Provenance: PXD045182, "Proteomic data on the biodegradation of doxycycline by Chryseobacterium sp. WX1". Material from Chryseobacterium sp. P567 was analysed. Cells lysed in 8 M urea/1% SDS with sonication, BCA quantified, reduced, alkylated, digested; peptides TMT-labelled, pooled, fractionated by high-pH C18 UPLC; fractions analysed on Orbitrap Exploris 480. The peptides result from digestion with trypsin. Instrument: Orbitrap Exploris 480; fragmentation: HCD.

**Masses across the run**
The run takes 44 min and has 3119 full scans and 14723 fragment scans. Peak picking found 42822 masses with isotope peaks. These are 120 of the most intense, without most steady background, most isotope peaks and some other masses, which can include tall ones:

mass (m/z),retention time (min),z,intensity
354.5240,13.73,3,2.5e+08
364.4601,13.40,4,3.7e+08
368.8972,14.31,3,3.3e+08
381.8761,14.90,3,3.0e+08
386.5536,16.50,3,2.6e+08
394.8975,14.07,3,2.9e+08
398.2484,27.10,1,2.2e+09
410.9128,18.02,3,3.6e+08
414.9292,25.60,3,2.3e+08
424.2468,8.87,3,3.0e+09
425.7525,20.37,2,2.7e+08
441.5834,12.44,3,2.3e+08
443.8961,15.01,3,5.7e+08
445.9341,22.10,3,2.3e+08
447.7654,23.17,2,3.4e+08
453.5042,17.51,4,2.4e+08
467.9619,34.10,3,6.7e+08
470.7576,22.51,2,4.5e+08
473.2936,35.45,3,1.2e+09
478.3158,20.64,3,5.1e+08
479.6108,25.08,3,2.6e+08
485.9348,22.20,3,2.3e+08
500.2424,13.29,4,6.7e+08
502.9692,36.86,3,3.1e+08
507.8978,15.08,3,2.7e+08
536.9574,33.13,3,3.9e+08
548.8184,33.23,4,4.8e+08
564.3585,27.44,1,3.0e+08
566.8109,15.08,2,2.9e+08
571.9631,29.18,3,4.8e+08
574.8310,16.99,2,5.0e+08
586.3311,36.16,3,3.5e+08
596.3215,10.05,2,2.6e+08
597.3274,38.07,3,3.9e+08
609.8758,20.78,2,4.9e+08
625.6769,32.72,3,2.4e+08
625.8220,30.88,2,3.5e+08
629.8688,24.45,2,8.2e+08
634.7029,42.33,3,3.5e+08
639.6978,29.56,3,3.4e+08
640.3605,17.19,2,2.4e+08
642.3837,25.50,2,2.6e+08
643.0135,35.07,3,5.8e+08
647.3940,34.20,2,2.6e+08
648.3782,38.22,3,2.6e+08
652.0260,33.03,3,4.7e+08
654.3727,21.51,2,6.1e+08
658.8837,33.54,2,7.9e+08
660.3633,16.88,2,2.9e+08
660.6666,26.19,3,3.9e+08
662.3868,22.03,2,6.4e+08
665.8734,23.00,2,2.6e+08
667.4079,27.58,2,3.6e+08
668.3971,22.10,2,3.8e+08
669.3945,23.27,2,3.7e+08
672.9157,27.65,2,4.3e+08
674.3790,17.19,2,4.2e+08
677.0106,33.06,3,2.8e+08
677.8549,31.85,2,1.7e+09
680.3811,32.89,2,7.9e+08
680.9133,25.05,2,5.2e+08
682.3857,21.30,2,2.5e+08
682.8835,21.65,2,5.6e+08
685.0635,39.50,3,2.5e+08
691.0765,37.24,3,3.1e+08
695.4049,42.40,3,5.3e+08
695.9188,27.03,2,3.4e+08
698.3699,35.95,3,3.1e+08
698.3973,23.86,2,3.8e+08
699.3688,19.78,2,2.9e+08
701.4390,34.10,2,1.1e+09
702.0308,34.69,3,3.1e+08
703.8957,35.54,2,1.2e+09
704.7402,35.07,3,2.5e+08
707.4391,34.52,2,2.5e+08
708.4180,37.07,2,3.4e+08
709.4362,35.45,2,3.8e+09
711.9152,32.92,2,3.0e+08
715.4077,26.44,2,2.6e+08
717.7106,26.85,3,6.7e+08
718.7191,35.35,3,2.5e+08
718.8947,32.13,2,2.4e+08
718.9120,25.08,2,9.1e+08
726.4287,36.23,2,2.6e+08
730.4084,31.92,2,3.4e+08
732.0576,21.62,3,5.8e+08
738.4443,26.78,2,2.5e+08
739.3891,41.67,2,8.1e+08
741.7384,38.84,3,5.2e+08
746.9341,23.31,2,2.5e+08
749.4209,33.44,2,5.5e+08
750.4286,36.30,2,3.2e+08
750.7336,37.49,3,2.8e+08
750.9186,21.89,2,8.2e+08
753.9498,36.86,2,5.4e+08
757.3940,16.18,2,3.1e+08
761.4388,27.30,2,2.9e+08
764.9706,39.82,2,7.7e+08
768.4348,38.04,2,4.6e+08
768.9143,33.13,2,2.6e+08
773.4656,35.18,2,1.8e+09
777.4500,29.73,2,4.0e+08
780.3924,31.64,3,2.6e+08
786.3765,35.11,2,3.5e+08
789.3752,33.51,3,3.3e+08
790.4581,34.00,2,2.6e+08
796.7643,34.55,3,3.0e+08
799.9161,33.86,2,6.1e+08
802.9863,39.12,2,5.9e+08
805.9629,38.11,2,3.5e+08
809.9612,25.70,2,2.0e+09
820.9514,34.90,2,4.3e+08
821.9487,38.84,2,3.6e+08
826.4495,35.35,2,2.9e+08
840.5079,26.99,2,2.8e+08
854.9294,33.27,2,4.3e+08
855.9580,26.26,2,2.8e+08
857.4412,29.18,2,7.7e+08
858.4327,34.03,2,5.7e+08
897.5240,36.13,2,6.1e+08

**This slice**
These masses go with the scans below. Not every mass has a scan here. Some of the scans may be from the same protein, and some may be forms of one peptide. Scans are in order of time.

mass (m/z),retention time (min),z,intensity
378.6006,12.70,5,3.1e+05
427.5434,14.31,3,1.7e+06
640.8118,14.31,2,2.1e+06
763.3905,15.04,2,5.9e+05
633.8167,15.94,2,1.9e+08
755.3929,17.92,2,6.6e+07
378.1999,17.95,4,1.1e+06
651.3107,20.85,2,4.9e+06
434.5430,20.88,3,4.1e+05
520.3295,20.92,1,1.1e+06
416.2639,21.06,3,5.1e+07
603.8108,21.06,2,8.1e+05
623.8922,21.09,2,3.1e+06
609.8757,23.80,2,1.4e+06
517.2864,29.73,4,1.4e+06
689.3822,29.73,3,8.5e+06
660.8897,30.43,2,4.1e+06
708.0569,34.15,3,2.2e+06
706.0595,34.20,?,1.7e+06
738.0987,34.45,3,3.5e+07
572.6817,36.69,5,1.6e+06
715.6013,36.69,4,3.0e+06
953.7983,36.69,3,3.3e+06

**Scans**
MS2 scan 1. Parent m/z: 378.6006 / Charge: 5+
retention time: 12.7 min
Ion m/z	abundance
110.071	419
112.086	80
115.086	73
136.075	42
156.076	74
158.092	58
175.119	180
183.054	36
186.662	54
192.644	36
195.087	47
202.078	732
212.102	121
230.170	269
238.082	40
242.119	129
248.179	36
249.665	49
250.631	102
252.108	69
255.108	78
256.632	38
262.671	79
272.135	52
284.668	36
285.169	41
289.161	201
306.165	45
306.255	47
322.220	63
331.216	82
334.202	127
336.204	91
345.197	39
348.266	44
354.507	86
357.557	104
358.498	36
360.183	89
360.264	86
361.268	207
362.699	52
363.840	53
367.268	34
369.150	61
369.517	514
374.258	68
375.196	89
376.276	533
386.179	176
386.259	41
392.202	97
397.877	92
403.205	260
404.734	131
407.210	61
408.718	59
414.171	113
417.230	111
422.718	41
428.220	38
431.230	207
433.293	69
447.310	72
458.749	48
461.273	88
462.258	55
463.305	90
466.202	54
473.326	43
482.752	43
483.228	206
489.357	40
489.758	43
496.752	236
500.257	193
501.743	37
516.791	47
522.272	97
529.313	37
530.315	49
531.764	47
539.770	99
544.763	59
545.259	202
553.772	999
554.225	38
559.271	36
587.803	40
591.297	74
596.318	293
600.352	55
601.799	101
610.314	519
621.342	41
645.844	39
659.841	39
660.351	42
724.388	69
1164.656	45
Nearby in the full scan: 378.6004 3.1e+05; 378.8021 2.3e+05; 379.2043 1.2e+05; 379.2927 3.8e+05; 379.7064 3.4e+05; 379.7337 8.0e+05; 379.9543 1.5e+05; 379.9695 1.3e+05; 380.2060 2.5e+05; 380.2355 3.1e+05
Assignments:
imm. H 110.07
imm. R-NH3 112.09
y1-NH3 158.09
y1 175.12
internal PN 212.10
intact tag 230.17
y4-NH3++ 242.12
y4++ 250.63
b2 252.11
y2-NH3 272.14
y2 289.16
b4++ 362.70
b7+++ 369.52
precursor-NH3^5 375.20
y3-NH3 386.18
y3 403.21
b8+++ 407.21
b5-NH3++ 422.72
b5++ 431.23
y4-NH3 483.23
b6++ 496.75
y4 500.26
b7-H2O++ 544.76
b7-NH3++ 545.26
b7++ 553.77
b8-NH3++ 601.80
b8++ 610.31
b9++ 659.84
b4 724.39
Top hit: NHK(tmt)DHMNLVAPNNR 99%

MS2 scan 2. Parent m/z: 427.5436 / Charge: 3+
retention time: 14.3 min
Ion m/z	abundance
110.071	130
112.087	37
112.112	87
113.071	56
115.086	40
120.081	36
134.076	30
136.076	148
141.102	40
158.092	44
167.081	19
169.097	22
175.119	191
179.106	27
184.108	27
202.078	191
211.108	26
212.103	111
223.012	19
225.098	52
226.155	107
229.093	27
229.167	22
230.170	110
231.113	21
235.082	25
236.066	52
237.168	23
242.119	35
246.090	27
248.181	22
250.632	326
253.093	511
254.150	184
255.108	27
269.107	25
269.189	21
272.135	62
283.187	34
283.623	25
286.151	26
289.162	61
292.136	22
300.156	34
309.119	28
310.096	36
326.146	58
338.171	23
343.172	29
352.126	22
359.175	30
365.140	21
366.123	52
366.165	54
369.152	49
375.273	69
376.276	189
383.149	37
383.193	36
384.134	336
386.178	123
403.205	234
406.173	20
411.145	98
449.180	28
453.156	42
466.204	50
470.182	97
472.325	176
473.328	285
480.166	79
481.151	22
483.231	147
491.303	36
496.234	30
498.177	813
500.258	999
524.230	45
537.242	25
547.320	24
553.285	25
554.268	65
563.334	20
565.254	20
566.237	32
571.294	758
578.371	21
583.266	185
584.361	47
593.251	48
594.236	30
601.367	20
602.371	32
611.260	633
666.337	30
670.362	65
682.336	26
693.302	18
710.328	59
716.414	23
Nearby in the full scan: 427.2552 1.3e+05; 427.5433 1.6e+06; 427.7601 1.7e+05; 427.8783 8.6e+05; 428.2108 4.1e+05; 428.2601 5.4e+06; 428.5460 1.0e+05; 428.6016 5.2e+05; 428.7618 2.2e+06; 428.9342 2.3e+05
Compared with scan 1, the neutral mass is about 608.36 Da lighter. Recurring here: that scan's y1, y2, y3, y4 and y4++.
Assignments:
imm. H 110.07
imm. R-NH3 112.09
internal AP-CO 141.10
y1-NH3 158.09
internal AP 169.10
y1 175.12
internal PN-CO 184.11
internal PN 212.10
a2 225.10
internal NN 229.09
b2-H2O 235.08
y4-NH3++ 242.12
internal MN 246.09
y4++ 250.63
b2 253.09
internal HM 269.11
y2-NH3 272.14
y5++ 286.15
y2 289.16
internal PNN 326.15
internal MNL 359.18
b3-H2O 366.12
internal HMN 383.15
b3 384.13
y3-NH3 386.18
y3 403.21
a4 470.18
b4-H2O 480.17
b4-NH3 481.15
y4-NH3 483.23
internal HMNL 496.23
b4 498.18
y4 500.26
y5-NH3 554.27
y5 571.29
a5 583.27
b5-H2O 593.25
b5-NH3 594.24
b5 611.26
y6 670.36
a6 682.34
b6-NH3 693.30
b6 710.33
Top hit: DHMNLVAPNNR 99%

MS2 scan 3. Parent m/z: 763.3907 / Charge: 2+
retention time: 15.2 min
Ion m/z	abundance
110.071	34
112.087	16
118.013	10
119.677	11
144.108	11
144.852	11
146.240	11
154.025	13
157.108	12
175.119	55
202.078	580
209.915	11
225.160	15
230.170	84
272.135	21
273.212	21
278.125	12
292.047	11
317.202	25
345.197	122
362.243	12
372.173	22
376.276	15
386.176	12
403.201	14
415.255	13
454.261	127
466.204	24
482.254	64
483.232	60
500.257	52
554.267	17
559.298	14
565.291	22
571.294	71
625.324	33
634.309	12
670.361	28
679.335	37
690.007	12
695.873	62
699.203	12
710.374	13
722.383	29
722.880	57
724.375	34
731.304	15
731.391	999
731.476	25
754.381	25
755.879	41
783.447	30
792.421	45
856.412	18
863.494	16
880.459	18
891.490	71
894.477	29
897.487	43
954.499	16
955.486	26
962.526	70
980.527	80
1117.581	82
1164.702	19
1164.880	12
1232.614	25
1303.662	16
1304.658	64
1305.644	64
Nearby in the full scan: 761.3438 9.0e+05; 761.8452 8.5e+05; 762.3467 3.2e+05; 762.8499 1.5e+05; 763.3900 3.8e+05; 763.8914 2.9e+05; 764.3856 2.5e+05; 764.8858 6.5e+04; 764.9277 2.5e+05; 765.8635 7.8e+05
Against scan 2, this peptide measures about 245.16 Da heavier. The peaks in common include scan 2's y1, y3, y4, y5 and y6. Moved by the same mass: scan 2's b5 to 856.41, b6 to 955.49.
Assignments:
imm. H 110.07
imm. R-NH3 112.09
y1-H2O 157.11
y1 175.12
intact tag 230.17
y2-NH3 272.14
a1 317.20
b1 345.20
y3-NH3 386.18
y3 403.20
a2 454.26
b2 482.25
y4-NH3 483.23
y4 500.26
y5-NH3 554.27
b3-CH4SO 565.29
y5 571.29
y6 670.36
b4-CH4SO 679.34
precursor-CH4SO++ 731.39
precursor-H2O++ 754.38
y7 783.45
b5-CH4SO 792.42
b5 856.41
y8-NH3 880.46
b6-CH4SO 891.49
y8 897.49
b6 955.49
b7-CH4SO 962.53
y9-CH4SO 980.53
y10-CH4SO 1117.58
Top hit: (tmt)-DHM(ox)NLVAPNNR 99%

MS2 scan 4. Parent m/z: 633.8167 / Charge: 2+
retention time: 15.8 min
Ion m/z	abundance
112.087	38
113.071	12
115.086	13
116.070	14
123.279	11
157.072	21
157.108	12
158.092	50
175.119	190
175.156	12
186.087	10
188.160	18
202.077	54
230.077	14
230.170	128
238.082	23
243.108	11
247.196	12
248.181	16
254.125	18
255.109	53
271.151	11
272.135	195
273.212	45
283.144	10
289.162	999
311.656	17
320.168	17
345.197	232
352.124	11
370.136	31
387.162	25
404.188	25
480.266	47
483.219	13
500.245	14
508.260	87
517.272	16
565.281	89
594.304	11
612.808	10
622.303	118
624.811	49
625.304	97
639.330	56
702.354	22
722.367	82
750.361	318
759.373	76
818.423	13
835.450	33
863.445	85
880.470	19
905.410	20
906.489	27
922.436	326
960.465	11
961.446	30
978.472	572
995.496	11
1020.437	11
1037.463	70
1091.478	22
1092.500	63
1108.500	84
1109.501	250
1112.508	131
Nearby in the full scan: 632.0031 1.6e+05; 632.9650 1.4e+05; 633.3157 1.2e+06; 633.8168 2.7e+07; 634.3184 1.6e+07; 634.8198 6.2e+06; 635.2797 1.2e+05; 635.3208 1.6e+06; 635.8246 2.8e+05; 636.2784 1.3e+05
Assignments:
imm. R-NH3 112.09
y1-H2O 157.11
y1-NH3 158.09
y1 175.12
internal GQ 186.09
internal DN 230.08
intact tag 230.17
internal GGQ 243.11
y2-H2O 271.15
y2-NH3 272.14
y2 289.16
b1 345.20
y3-NH3 387.16
y3 404.19
a2 480.27
y4-NH3 500.25
b2 508.26
y4 517.27
b3 565.28
a4 594.30
b4 622.30
precursor-H2O++ 624.81
precursor-NH3++ 625.30
y6 702.35
a5 722.37
b5 750.36
y7 759.37
a6 835.45
b6 863.45
y8-NH3 905.41
y8 922.44
b7-H2O 960.47
b7-NH3 961.45
b7 978.47
Top hit: (tmt)-DYGGQLDNR 99%

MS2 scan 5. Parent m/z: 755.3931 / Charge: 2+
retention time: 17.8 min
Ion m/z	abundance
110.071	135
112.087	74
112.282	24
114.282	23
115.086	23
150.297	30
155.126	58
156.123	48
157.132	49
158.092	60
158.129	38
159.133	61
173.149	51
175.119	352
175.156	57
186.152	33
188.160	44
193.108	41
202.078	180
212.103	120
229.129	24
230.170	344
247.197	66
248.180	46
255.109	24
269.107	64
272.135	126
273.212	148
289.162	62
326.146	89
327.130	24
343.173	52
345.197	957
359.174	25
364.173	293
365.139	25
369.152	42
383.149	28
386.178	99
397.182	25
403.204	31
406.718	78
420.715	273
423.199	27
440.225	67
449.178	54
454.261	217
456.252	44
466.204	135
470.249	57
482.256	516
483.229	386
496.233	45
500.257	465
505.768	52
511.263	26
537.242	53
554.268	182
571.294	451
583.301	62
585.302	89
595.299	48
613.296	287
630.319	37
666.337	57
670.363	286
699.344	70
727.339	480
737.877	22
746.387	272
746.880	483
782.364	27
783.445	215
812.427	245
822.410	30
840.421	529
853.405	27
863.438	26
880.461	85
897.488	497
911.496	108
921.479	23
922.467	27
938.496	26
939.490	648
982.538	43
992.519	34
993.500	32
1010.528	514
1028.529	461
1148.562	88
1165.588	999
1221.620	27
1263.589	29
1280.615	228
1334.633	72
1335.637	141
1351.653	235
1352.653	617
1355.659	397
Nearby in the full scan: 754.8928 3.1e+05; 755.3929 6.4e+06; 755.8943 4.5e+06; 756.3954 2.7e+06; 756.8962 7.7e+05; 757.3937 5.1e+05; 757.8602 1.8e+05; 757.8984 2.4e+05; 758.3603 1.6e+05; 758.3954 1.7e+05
Compared with scan 2, this peptide measures about 229.16 Da heavier. Recurring here: that scan's y1, y2, y3, y4, y5 and y6. Shifted by that mass: scan 2's b2 to 482.26, b3 to 613.30, b4 to 727.34, b5 to 840.42, b6 to 939.49.
Assignments:
imm. H 110.07
imm. R-NH3 112.09
y1-NH3 158.09
y1 175.12
internal PN 212.10
intact tag 230.17
internal HM 269.11
y2-NH3 272.14
y2 289.16
internal PNN 326.15
b1 345.20
internal MNL 359.17
internal HMN 383.15
y3-NH3 386.18
internal APNN 397.18
y3 403.20
b5++ 420.72
a2 454.26
b6++ 470.25
b2 482.26
y4-NH3 483.23
internal HMNL 496.23
y4 500.26
b7++ 505.77
y5-NH3 554.27
y5 571.29
y10++ 583.30
a3 585.30
b3 613.30
y6 670.36
a4 699.34
b4 727.34
precursor-H2O++ 746.39
precursor-NH3++ 746.88
y7 783.45
a5 812.43
b5-H2O 822.41
b5 840.42
y8-NH3 880.46
y8 897.49
a6 911.50
b6-H2O 921.48
b6-NH3 922.47
b6 939.49
a7 982.54
b7-H2O 992.52
b7-NH3 993.50
b7 1010.53
y9 1028.53
y10-NH3 1148.56
y10 1165.59
b9 1221.62
Top hit: (tmt)-DHMNLVAPNNR 99%

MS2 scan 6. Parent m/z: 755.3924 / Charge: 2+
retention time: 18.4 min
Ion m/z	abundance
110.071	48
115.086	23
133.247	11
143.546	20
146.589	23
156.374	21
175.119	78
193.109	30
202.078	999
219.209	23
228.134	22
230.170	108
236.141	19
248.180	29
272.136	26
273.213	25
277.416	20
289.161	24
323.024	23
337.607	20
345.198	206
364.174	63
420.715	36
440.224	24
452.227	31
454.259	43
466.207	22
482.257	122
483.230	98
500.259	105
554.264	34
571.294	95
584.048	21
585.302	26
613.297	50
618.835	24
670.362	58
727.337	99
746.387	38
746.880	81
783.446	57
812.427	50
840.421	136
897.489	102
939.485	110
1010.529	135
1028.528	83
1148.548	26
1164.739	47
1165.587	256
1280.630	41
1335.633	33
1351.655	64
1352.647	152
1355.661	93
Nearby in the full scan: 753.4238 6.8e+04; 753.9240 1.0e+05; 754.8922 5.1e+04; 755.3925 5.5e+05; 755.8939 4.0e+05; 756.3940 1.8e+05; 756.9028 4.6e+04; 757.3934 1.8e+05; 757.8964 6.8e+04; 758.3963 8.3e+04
Same precursor as scan 5. The peaks in common include scan 5's y2, y4, y5, y6, y7, y8, y9 and y10.
Assignments:
imm. H 110.07
y1 175.12
internal NL 228.13
intact tag 230.17
y2-NH3 272.14
y2 289.16
b1 345.20
b5++ 420.72
a2 454.26
b2 482.26
y4-NH3 483.23
y4 500.26
y5-NH3 554.26
y5 571.29
a3 585.30
b3 613.30
y6 670.36
b4 727.34
precursor-H2O++ 746.39
precursor-NH3++ 746.88
y7 783.45
a5 812.43
b5 840.42
y8 897.49
b6 939.49
b7 1010.53
y9 1028.53
y10 1165.59
Top hit: (tmt)-DHMNLVAPNNR 99%

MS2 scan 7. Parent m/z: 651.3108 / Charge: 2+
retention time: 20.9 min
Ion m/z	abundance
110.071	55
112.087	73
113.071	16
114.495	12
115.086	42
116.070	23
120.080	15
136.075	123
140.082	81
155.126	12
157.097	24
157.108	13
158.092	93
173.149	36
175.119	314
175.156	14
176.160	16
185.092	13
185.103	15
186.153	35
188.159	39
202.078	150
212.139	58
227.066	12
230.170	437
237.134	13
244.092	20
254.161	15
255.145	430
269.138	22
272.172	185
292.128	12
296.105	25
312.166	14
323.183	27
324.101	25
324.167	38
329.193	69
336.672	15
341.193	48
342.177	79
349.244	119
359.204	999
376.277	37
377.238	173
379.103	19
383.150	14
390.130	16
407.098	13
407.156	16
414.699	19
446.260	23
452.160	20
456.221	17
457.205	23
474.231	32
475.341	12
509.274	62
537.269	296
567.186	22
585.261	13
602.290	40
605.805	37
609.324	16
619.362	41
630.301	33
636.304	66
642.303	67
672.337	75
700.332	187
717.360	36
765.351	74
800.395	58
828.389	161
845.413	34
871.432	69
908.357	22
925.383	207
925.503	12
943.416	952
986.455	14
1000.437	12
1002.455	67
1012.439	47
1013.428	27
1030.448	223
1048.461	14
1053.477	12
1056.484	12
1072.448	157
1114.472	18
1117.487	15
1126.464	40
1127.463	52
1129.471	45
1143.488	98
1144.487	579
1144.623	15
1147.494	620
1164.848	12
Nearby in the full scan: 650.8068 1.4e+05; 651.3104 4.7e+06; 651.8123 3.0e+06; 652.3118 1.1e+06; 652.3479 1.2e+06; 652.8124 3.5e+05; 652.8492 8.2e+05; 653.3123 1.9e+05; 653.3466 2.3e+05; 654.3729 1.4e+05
Assignments:
imm. R-NH3 112.09
imm. F 120.08
imm. Y 136.08
internal SP-CO 157.10
y1-H2O 157.11
y1-NH3 158.09
y1 175.12
internal SP 185.09
intact tag 230.17
internal QD 244.09
y2-H2O 254.16
y2-NH3 255.15
y2 272.17
internal YQ 292.13
internal C(cam)Y-CO 296.11
internal C(cam)Y 324.10
y3-H2O 341.19
y3-NH3 342.18
a1 349.24
y3 359.20
b1 377.24
internal YQD 407.16
internal C(cam)YQ 452.16
y4-H2O 456.22
y4-NH3 457.21
y4 474.23
a2 509.27
b2 537.27
internal C(cam)YQD 567.19
y5-NH3 585.26
y5 602.29
precursor-H2O++ 642.30
a3 672.34
b3 700.33
y6 765.35
a4 800.40
b4 828.39
y7-NH3 908.36
y7 925.38
b5 943.42
a6 1002.46
b6-H2O 1012.44
b6-NH3 1013.43
b6 1030.45
Top hit: (tmt)-FC(cam)YQDSPR 99%

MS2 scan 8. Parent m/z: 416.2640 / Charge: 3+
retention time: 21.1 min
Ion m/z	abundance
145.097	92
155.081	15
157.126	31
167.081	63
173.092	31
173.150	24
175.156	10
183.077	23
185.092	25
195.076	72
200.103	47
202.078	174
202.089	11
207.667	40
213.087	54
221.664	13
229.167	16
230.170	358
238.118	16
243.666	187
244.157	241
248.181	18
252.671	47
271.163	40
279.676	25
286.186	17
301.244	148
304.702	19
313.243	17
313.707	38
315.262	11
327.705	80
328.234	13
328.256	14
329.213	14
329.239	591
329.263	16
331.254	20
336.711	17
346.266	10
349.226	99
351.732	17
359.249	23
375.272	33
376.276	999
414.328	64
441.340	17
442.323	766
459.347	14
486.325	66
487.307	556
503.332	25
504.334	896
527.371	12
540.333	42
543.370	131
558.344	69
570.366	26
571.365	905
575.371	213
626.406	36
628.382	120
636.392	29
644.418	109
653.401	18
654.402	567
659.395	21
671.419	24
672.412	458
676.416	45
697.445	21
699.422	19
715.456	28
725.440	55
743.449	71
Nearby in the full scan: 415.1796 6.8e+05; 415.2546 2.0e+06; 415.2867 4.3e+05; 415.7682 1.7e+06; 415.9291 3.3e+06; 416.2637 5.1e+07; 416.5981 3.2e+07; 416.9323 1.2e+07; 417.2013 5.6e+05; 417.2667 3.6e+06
Assignments:
internal TA-CO 145.10
internal TA-H2O 155.08
internal TA 173.09
internal AQ 200.10
intact tag 230.17
y2-NH3++ 244.16
y2++ 252.67
y3-NH3++ 279.68
a1 301.24
b1 329.24
y1-NH3 359.25
y1 376.28
a2 414.33
b2 442.32
y2-H2O 486.33
y2-NH3 487.31
y2 504.33
a3 543.37
y3-NH3 558.34
b3 571.37
y3 575.37
a4 644.42
b4-H2O 654.40
y4-NH3 659.40
b4 672.41
y4 676.42
a5 715.46
b5-H2O 725.44
b5 743.45
Top hit: (tmt)-VIETAQK(tmt) 90%; (tmt)-VLETAQK(tmt) 10%
I/L variants: identical fragment masses.

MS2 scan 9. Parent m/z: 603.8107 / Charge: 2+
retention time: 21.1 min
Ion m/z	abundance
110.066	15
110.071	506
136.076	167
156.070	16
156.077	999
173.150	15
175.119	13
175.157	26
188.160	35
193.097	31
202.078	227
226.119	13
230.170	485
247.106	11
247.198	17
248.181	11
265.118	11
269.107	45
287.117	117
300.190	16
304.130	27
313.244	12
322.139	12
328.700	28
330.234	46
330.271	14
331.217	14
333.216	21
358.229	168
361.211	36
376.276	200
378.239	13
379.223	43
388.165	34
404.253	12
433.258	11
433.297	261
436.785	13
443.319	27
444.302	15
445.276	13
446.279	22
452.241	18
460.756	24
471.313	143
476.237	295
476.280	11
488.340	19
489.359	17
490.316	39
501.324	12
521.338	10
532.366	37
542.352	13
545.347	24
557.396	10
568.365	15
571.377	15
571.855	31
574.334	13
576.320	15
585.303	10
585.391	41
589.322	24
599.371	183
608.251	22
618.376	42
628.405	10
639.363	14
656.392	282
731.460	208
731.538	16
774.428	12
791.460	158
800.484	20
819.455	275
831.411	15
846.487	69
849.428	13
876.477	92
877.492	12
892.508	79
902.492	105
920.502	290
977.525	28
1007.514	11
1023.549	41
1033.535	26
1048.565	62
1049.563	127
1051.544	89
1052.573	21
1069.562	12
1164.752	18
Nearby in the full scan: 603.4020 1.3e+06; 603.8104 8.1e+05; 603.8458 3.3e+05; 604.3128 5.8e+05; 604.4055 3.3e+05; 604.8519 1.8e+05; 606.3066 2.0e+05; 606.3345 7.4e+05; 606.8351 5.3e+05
Assignments:
imm. H 110.07
imm. Y 136.08
y1 156.08
intact tag 230.17
internal YT-H2O 247.11
internal YT 265.12
y2-H2O 269.11
y2 287.12
internal GYT-H2O 304.13
internal GYT 322.14
a1 330.23
b1 358.23
y3 388.17
a2 443.32
b2 471.31
a3 571.38
b3 599.37
y5 608.25
b4-NH3 639.36
b4 656.39
a5 791.46
b5 819.46
a6 892.51
b6-H2O 902.49
b6 920.50
a7 1023.55
b7-H2O 1033.54
b7 1051.54
Top hit: (tmt)-QLQGYTMH 99%

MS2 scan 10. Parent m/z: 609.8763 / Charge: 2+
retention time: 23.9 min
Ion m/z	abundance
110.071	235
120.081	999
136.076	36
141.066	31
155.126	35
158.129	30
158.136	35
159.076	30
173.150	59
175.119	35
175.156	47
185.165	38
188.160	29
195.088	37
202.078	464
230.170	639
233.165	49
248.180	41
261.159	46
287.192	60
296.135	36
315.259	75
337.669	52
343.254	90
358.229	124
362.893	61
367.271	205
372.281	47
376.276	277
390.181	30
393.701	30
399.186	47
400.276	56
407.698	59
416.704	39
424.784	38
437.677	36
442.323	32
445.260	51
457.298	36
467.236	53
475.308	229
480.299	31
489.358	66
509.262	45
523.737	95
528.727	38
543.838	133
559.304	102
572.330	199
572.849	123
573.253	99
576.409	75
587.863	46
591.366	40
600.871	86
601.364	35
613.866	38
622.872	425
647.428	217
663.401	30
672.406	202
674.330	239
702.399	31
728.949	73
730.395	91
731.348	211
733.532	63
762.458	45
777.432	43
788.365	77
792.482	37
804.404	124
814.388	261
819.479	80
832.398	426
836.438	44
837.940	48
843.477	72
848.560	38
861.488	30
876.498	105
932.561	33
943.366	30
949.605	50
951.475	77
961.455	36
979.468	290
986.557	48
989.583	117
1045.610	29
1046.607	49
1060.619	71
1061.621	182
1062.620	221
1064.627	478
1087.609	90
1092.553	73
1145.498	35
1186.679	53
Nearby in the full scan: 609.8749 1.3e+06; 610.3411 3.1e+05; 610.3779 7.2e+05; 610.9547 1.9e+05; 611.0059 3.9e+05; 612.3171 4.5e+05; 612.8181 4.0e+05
Assignments:
intact tag 230.17
b1 287.19
a2 372.28
y1 376.28
b2 400.28
b3 457.30
y2 489.36
b4 572.33
precursor-H2O++ 600.87
precursor-NH3++ 601.36
y4 647.43
a6 702.40
b6 730.40
y5 762.46
y6 819.48
b7 843.48
y7 932.56
Top hit: (tmt)-GLGDGTIK(tmt) 65%; something unlisted 35%

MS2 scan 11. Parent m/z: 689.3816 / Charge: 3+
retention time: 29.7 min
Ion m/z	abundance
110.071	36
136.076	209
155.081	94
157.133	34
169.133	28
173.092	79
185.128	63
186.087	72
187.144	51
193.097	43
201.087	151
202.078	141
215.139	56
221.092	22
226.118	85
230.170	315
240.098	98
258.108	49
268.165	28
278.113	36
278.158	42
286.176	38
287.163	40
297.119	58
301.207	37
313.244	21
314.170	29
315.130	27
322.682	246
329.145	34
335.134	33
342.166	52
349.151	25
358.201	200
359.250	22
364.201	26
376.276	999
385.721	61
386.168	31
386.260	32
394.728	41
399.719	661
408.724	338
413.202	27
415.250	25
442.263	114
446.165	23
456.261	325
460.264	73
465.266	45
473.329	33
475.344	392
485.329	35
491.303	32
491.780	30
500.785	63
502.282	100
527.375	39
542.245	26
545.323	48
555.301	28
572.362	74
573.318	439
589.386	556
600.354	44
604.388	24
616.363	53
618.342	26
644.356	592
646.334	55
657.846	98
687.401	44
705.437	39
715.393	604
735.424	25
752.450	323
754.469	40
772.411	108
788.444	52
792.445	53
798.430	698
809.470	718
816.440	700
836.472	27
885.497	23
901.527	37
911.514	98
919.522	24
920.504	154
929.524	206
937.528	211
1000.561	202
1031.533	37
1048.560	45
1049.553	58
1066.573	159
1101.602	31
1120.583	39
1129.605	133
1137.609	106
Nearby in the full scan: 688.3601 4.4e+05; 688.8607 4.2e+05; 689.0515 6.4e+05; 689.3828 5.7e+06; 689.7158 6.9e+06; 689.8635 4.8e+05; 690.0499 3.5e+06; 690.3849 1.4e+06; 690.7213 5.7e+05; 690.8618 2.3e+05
Assignments:
imm. Y 136.08
internal AT-H2O 155.08
internal LA-CO 157.13
internal AT 173.09
internal LA 185.13
internal QG 186.09
internal TL-CO 187.14
internal GY-CO 193.10
internal AE 201.09
internal TL 215.14
internal GY 221.09
intact tag 230.17
internal EQ-H2O 240.10
internal EQ 258.11
internal ATL-H2O 268.17
internal YN 278.11
internal ATL 286.18
internal EQG-H2O 297.12
b1 301.21
internal LAE 314.17
internal EQG 315.13
internal AEQ 329.15
internal GYN 335.13
internal QGY 349.15
y1-NH3 359.25
y1 376.28
internal AEQG 386.17
b3 415.25
y2 475.34
b4 502.28
a5 545.32
y3-NH3 572.36
b5 573.32
y3 589.39
a6 616.36
b6 644.36
a7 687.40
b7 715.39
y4-NH3 735.42
y4 752.45
a8 788.44
y5-NH3 792.45
b8-H2O 798.43
y5 809.47
b8 816.44
a9 901.53
b9-H2O 911.51
y6-NH3 920.50
b9 929.52
y6 937.53
b10 1000.56
y7-H2O 1048.56
y7-NH3 1049.55
y7 1066.57
a11 1101.60
y8-NH3 1120.58
b11 1129.61
y8 1137.61
Top hit: (tmt)-AGGSAAATLAEQGYNVK(tmt) 99%

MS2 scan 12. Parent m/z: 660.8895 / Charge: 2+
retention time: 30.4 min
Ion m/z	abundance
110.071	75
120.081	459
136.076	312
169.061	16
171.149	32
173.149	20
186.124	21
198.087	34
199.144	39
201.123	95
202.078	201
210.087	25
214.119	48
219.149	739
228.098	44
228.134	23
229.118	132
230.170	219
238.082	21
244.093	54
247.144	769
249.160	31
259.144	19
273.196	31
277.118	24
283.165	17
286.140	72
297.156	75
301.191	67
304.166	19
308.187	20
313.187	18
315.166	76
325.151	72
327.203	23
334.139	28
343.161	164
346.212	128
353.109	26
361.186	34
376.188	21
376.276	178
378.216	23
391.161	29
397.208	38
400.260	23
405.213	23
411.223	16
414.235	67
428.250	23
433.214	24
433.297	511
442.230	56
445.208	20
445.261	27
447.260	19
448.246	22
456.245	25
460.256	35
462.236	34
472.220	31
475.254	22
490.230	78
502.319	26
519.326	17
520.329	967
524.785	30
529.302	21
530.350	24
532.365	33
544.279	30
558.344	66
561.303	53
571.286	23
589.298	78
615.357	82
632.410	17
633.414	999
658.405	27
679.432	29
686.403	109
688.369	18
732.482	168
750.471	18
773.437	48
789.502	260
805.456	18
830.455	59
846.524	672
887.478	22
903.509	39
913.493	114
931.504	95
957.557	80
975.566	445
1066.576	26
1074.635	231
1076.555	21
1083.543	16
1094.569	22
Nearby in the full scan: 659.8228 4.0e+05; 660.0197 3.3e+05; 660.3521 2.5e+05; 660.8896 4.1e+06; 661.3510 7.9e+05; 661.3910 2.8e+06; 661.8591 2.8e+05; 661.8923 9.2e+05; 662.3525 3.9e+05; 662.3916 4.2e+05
Assignments:
imm. F 120.08
internal VV-CO 171.15
internal VV 199.14
internal LS 201.12
internal GGV 214.12
a2 219.15
internal VE 229.12
intact tag 230.17
internal EGG 244.09
b2 247.14
internal VEG 286.14
internal GGVL 327.20
internal VEGG 343.16
b3 346.21
y1 376.28
y2 433.30
a4 447.26
b4 475.25
y3-H2O 502.32
y3 520.33
a6 561.30
b6-H2O 571.29
b6 589.30
y4 633.41
b7 688.37
y5 732.48
y6 789.50
y7 846.52
y8-H2O 957.56
y8 975.57
y9 1074.64
Top hit: FVVEGGVLSGK(tmt) 99%

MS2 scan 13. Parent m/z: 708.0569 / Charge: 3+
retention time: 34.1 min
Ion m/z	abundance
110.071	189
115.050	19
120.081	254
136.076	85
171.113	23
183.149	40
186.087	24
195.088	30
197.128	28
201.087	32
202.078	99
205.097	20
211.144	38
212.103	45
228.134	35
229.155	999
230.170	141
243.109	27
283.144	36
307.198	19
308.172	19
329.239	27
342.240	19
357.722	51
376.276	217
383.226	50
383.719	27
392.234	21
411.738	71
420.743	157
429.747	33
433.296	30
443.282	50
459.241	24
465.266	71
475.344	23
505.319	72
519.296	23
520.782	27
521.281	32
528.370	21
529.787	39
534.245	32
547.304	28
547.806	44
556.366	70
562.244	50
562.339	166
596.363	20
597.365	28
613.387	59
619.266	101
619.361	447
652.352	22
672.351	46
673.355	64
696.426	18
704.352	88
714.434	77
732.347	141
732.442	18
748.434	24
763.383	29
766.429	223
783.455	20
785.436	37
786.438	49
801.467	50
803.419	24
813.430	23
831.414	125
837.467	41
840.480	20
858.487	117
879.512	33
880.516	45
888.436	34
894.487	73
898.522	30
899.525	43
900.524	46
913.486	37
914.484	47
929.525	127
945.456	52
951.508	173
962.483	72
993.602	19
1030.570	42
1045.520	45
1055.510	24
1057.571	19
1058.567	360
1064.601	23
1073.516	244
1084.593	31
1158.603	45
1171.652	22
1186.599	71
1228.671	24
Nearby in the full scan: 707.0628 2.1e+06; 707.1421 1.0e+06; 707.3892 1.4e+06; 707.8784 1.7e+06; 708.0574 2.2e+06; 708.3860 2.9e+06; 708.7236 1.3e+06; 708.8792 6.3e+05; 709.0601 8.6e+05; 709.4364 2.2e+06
Assignments:
imm. F 120.08
internal GGA 186.09
internal IGG 228.13
intact tag 230.17
b1 329.24
y1 376.28
y5++ 383.72
b2 443.28
y2 505.32
a3 528.37
b3 556.37
y3 562.34
b4-NH3 596.36
b4 613.39
y4 619.36
y12-H2O++ 652.35
b5-H2O 696.43
b5 714.43
y5 766.43
b6-H2O 783.46
b6 801.47
y6 837.47
b7-H2O 840.48
b7 858.49
y7 894.49
b8 929.53
y8 951.51
a9 1030.57
b9 1058.57
y9 1064.60
b10 1171.65
b11 1228.67
Top hit: (tmt)-VNIGTSGAEIGGAFGGEK(tmt) 99%

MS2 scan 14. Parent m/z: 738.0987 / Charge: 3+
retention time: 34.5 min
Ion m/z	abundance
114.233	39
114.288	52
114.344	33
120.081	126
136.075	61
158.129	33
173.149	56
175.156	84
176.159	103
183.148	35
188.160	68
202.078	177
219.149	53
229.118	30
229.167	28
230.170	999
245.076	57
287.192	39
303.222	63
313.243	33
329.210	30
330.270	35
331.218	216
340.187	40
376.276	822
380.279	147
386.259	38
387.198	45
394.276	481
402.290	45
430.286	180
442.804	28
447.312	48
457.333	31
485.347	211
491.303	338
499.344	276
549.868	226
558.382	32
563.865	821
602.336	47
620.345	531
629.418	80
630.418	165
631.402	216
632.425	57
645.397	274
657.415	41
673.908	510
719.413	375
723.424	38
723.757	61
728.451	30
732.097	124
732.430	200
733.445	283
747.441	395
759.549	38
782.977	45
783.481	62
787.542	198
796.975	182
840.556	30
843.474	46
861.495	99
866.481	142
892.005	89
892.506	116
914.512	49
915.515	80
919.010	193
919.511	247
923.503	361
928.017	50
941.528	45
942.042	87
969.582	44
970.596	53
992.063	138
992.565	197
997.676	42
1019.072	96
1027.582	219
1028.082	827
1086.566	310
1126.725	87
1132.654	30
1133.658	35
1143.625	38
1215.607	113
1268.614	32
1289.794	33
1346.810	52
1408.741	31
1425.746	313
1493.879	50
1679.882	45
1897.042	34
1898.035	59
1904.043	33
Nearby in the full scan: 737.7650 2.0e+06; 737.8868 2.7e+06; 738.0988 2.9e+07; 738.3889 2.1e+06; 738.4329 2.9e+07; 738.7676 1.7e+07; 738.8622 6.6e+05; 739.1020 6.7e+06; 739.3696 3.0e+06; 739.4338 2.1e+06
Assignments:
imm. F 120.08
imm. Y 136.08
internal VE 229.12
intact tag 230.17
internal ED 245.08
a1 303.22
b1 331.22
internal PLE 340.19
y1 376.28
b3++ 394.28
a2 402.29
b2 430.29
b4++ 442.80
internal VK(tmt) 457.33
y2 491.30
b5++ 499.34
b6++ 563.87
y3-H2O 602.34
y3 620.35
b7++ 645.40
b8++ 673.91
y4 719.41
precursor-H2O+++ 732.10
precursor-NH3+++ 732.43
b9++ 747.44
a3 759.55
b3 787.54
b10++ 796.98
b11++ 861.50
y5 866.48
y11++ 892.01
y11++ isotope 892.51
b12++ 919.01
b12++ isotope 919.51
y6 923.50
b5 997.68
y7 1086.57
b6 1126.73
y8 1215.61
b7 1289.79
b8 1346.81
y10 1425.75
b9 1493.88
Top hit: (tmt)-TVK(tmt)PLEYGFVEDK(tmt) 99%

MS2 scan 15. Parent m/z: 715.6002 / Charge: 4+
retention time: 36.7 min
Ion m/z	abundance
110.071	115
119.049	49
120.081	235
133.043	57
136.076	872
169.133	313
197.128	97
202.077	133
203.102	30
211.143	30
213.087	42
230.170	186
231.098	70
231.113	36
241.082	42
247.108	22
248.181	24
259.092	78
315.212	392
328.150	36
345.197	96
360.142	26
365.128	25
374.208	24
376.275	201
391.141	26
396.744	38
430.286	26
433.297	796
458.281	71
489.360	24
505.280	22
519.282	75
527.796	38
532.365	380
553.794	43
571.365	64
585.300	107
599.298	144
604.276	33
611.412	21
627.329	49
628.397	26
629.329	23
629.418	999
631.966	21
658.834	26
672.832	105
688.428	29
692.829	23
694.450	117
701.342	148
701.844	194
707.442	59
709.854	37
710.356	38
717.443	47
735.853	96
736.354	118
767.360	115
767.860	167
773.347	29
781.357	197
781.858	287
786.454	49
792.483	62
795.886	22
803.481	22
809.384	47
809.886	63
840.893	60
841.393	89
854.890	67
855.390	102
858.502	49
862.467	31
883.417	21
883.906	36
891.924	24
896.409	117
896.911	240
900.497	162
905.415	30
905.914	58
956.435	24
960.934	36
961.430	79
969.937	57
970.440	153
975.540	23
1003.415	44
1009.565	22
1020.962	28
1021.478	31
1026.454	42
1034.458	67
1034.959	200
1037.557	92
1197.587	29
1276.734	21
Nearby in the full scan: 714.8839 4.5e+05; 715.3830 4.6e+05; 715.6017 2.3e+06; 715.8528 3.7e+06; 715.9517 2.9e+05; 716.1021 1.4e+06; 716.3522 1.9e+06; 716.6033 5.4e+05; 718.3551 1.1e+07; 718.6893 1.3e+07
Assignments:
imm. H 110.07
imm. F 120.08
imm. C(cam) 133.04
imm. Y 136.08
internal PV-CO 169.13
internal PV 197.13
internal TE-CO 203.10
internal TE-H2O 213.09
intact tag 230.17
internal TE 231.10
internal EE-H2O 241.08
internal EE 259.09
y4++ 315.21
b1 345.20
internal TEE 360.14
internal C(cam)FG 365.13
y1 376.28
y5++ 396.74
a2 430.29
y2 433.30
b2 458.28
b8++ 519.28
y3 532.37
b3 571.37
b9++ 599.30
y4 629.42
b10++ 672.83
b11-NH3++ 692.83
b11++ 701.34
b11++ isotope 701.84
b12++ 781.36
b12++ isotope 781.86
b6 786.45
y5 792.48
b13++ 854.89
b13++ isotope 855.39
b14-H2O++ 896.41
b14-H2O++ isotope 896.91
b7 900.50
b14++ 905.42
b14++ isotope 905.91
b15-H2O++ 960.93
b15-NH3++ 961.43
b15++ 969.94
a8 1009.57
b16++ 1034.46
b8 1037.56
b9 1197.59
Top hit: (tmt)-DILGSANHC(cam)FGC(cam)FTEEYPVGK(tmt) 99%

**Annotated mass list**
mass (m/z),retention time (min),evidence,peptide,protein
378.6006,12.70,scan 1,NHK(tmt)DHMNLVAPNNR,succinate dehydrogenase (A0A411DI48)
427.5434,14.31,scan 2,DHMNLVAPNNR,succinate dehydrogenase (A0A411DI48)
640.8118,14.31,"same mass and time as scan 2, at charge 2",DHMNLVAPNNR,succinate dehydrogenase (A0A411DI48)
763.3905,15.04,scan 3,(tmt)-DHM(ox)NLVAPNNR,succinate dehydrogenase (A0A411DI48)
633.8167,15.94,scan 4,(tmt)-DYGGQLDNR,succinate dehydrogenase (A0A411DI48)
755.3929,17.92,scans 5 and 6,(tmt)-DHMNLVAPNNR,succinate dehydrogenase (A0A411DI48)
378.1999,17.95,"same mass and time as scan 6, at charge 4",(tmt)-DHMNLVAPNNR,succinate dehydrogenase (A0A411DI48)
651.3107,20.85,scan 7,(tmt)-FC(cam)YQDSPR,succinate dehydrogenase (A0A411DI48)
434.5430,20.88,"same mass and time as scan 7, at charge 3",(tmt)-FC(cam)YQDSPR,succinate dehydrogenase (A0A411DI48)
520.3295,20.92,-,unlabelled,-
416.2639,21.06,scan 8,(tmt)-VIETAQK(tmt),aldehyde dehydrogenase (NAD(+)) (A0A1Z3VZU3)
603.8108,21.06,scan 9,(tmt)-QLQGYTMH,aldehyde dehydrogenase (NAD(+)) (A0A1Z3VZU3)
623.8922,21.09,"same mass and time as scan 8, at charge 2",(tmt)-VIETAQK(tmt),aldehyde dehydrogenase (NAD(+)) (A0A1Z3VZU3)
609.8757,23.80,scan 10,(tmt)-GLGDGTIK(tmt) (uncertain),"gldN, if the peptide is right"
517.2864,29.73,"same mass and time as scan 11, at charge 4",(tmt)-AGGSAAATLAEQGYNVK(tmt),succinate dehydrogenase (A0A411DI48)
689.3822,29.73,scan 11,(tmt)-AGGSAAATLAEQGYNVK(tmt),succinate dehydrogenase (A0A411DI48)
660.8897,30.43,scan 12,FVVEGGVLSGK(tmt),aldehyde dehydrogenase (NAD(+)) (A0A1Z3VZU3)
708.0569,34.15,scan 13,(tmt)-VNIGTSGAEIGGAFGGEK(tmt),aldehyde dehydrogenase (NAD(+)) (A0A1Z3VZU3)
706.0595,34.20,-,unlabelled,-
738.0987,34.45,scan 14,(tmt)-TVK(tmt)PLEYGFVEDK(tmt),gldN
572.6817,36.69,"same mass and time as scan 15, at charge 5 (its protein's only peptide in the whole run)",(tmt)-DILGSANHC(cam)FGC(cam)FTEEYPVGK(tmt),purF (rests on one peptide)
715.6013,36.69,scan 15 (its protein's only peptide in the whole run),(tmt)-DILGSANHC(cam)FGC(cam)FTEEYPVGK(tmt),purF (rests on one peptide)
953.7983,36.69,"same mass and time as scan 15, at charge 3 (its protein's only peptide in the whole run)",(tmt)-DILGSANHC(cam)FGC(cam)FTEEYPVGK(tmt),purF (rests on one peptide)

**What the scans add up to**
- Scans 1, 2, 3, 4, 5, 6, 7 and 11: 5 peptides of succinate dehydrogenase (EU348_02085, A0A411DI48, Chryseobacterium indologenes). These scans cover residues 19-32, 45-61, 63-70 and 138-146 of its 670 residues.
- Scans 8, 9, 12 and 13: 4 peptides of aldehyde dehydrogenase (NAD(+)) (EG352_02380, A0A1Z3VZU3, Chryseobacterium indologenes). These scans cover residues 64-70, 136-143, 368-378 and 459-476 of its 516 residues.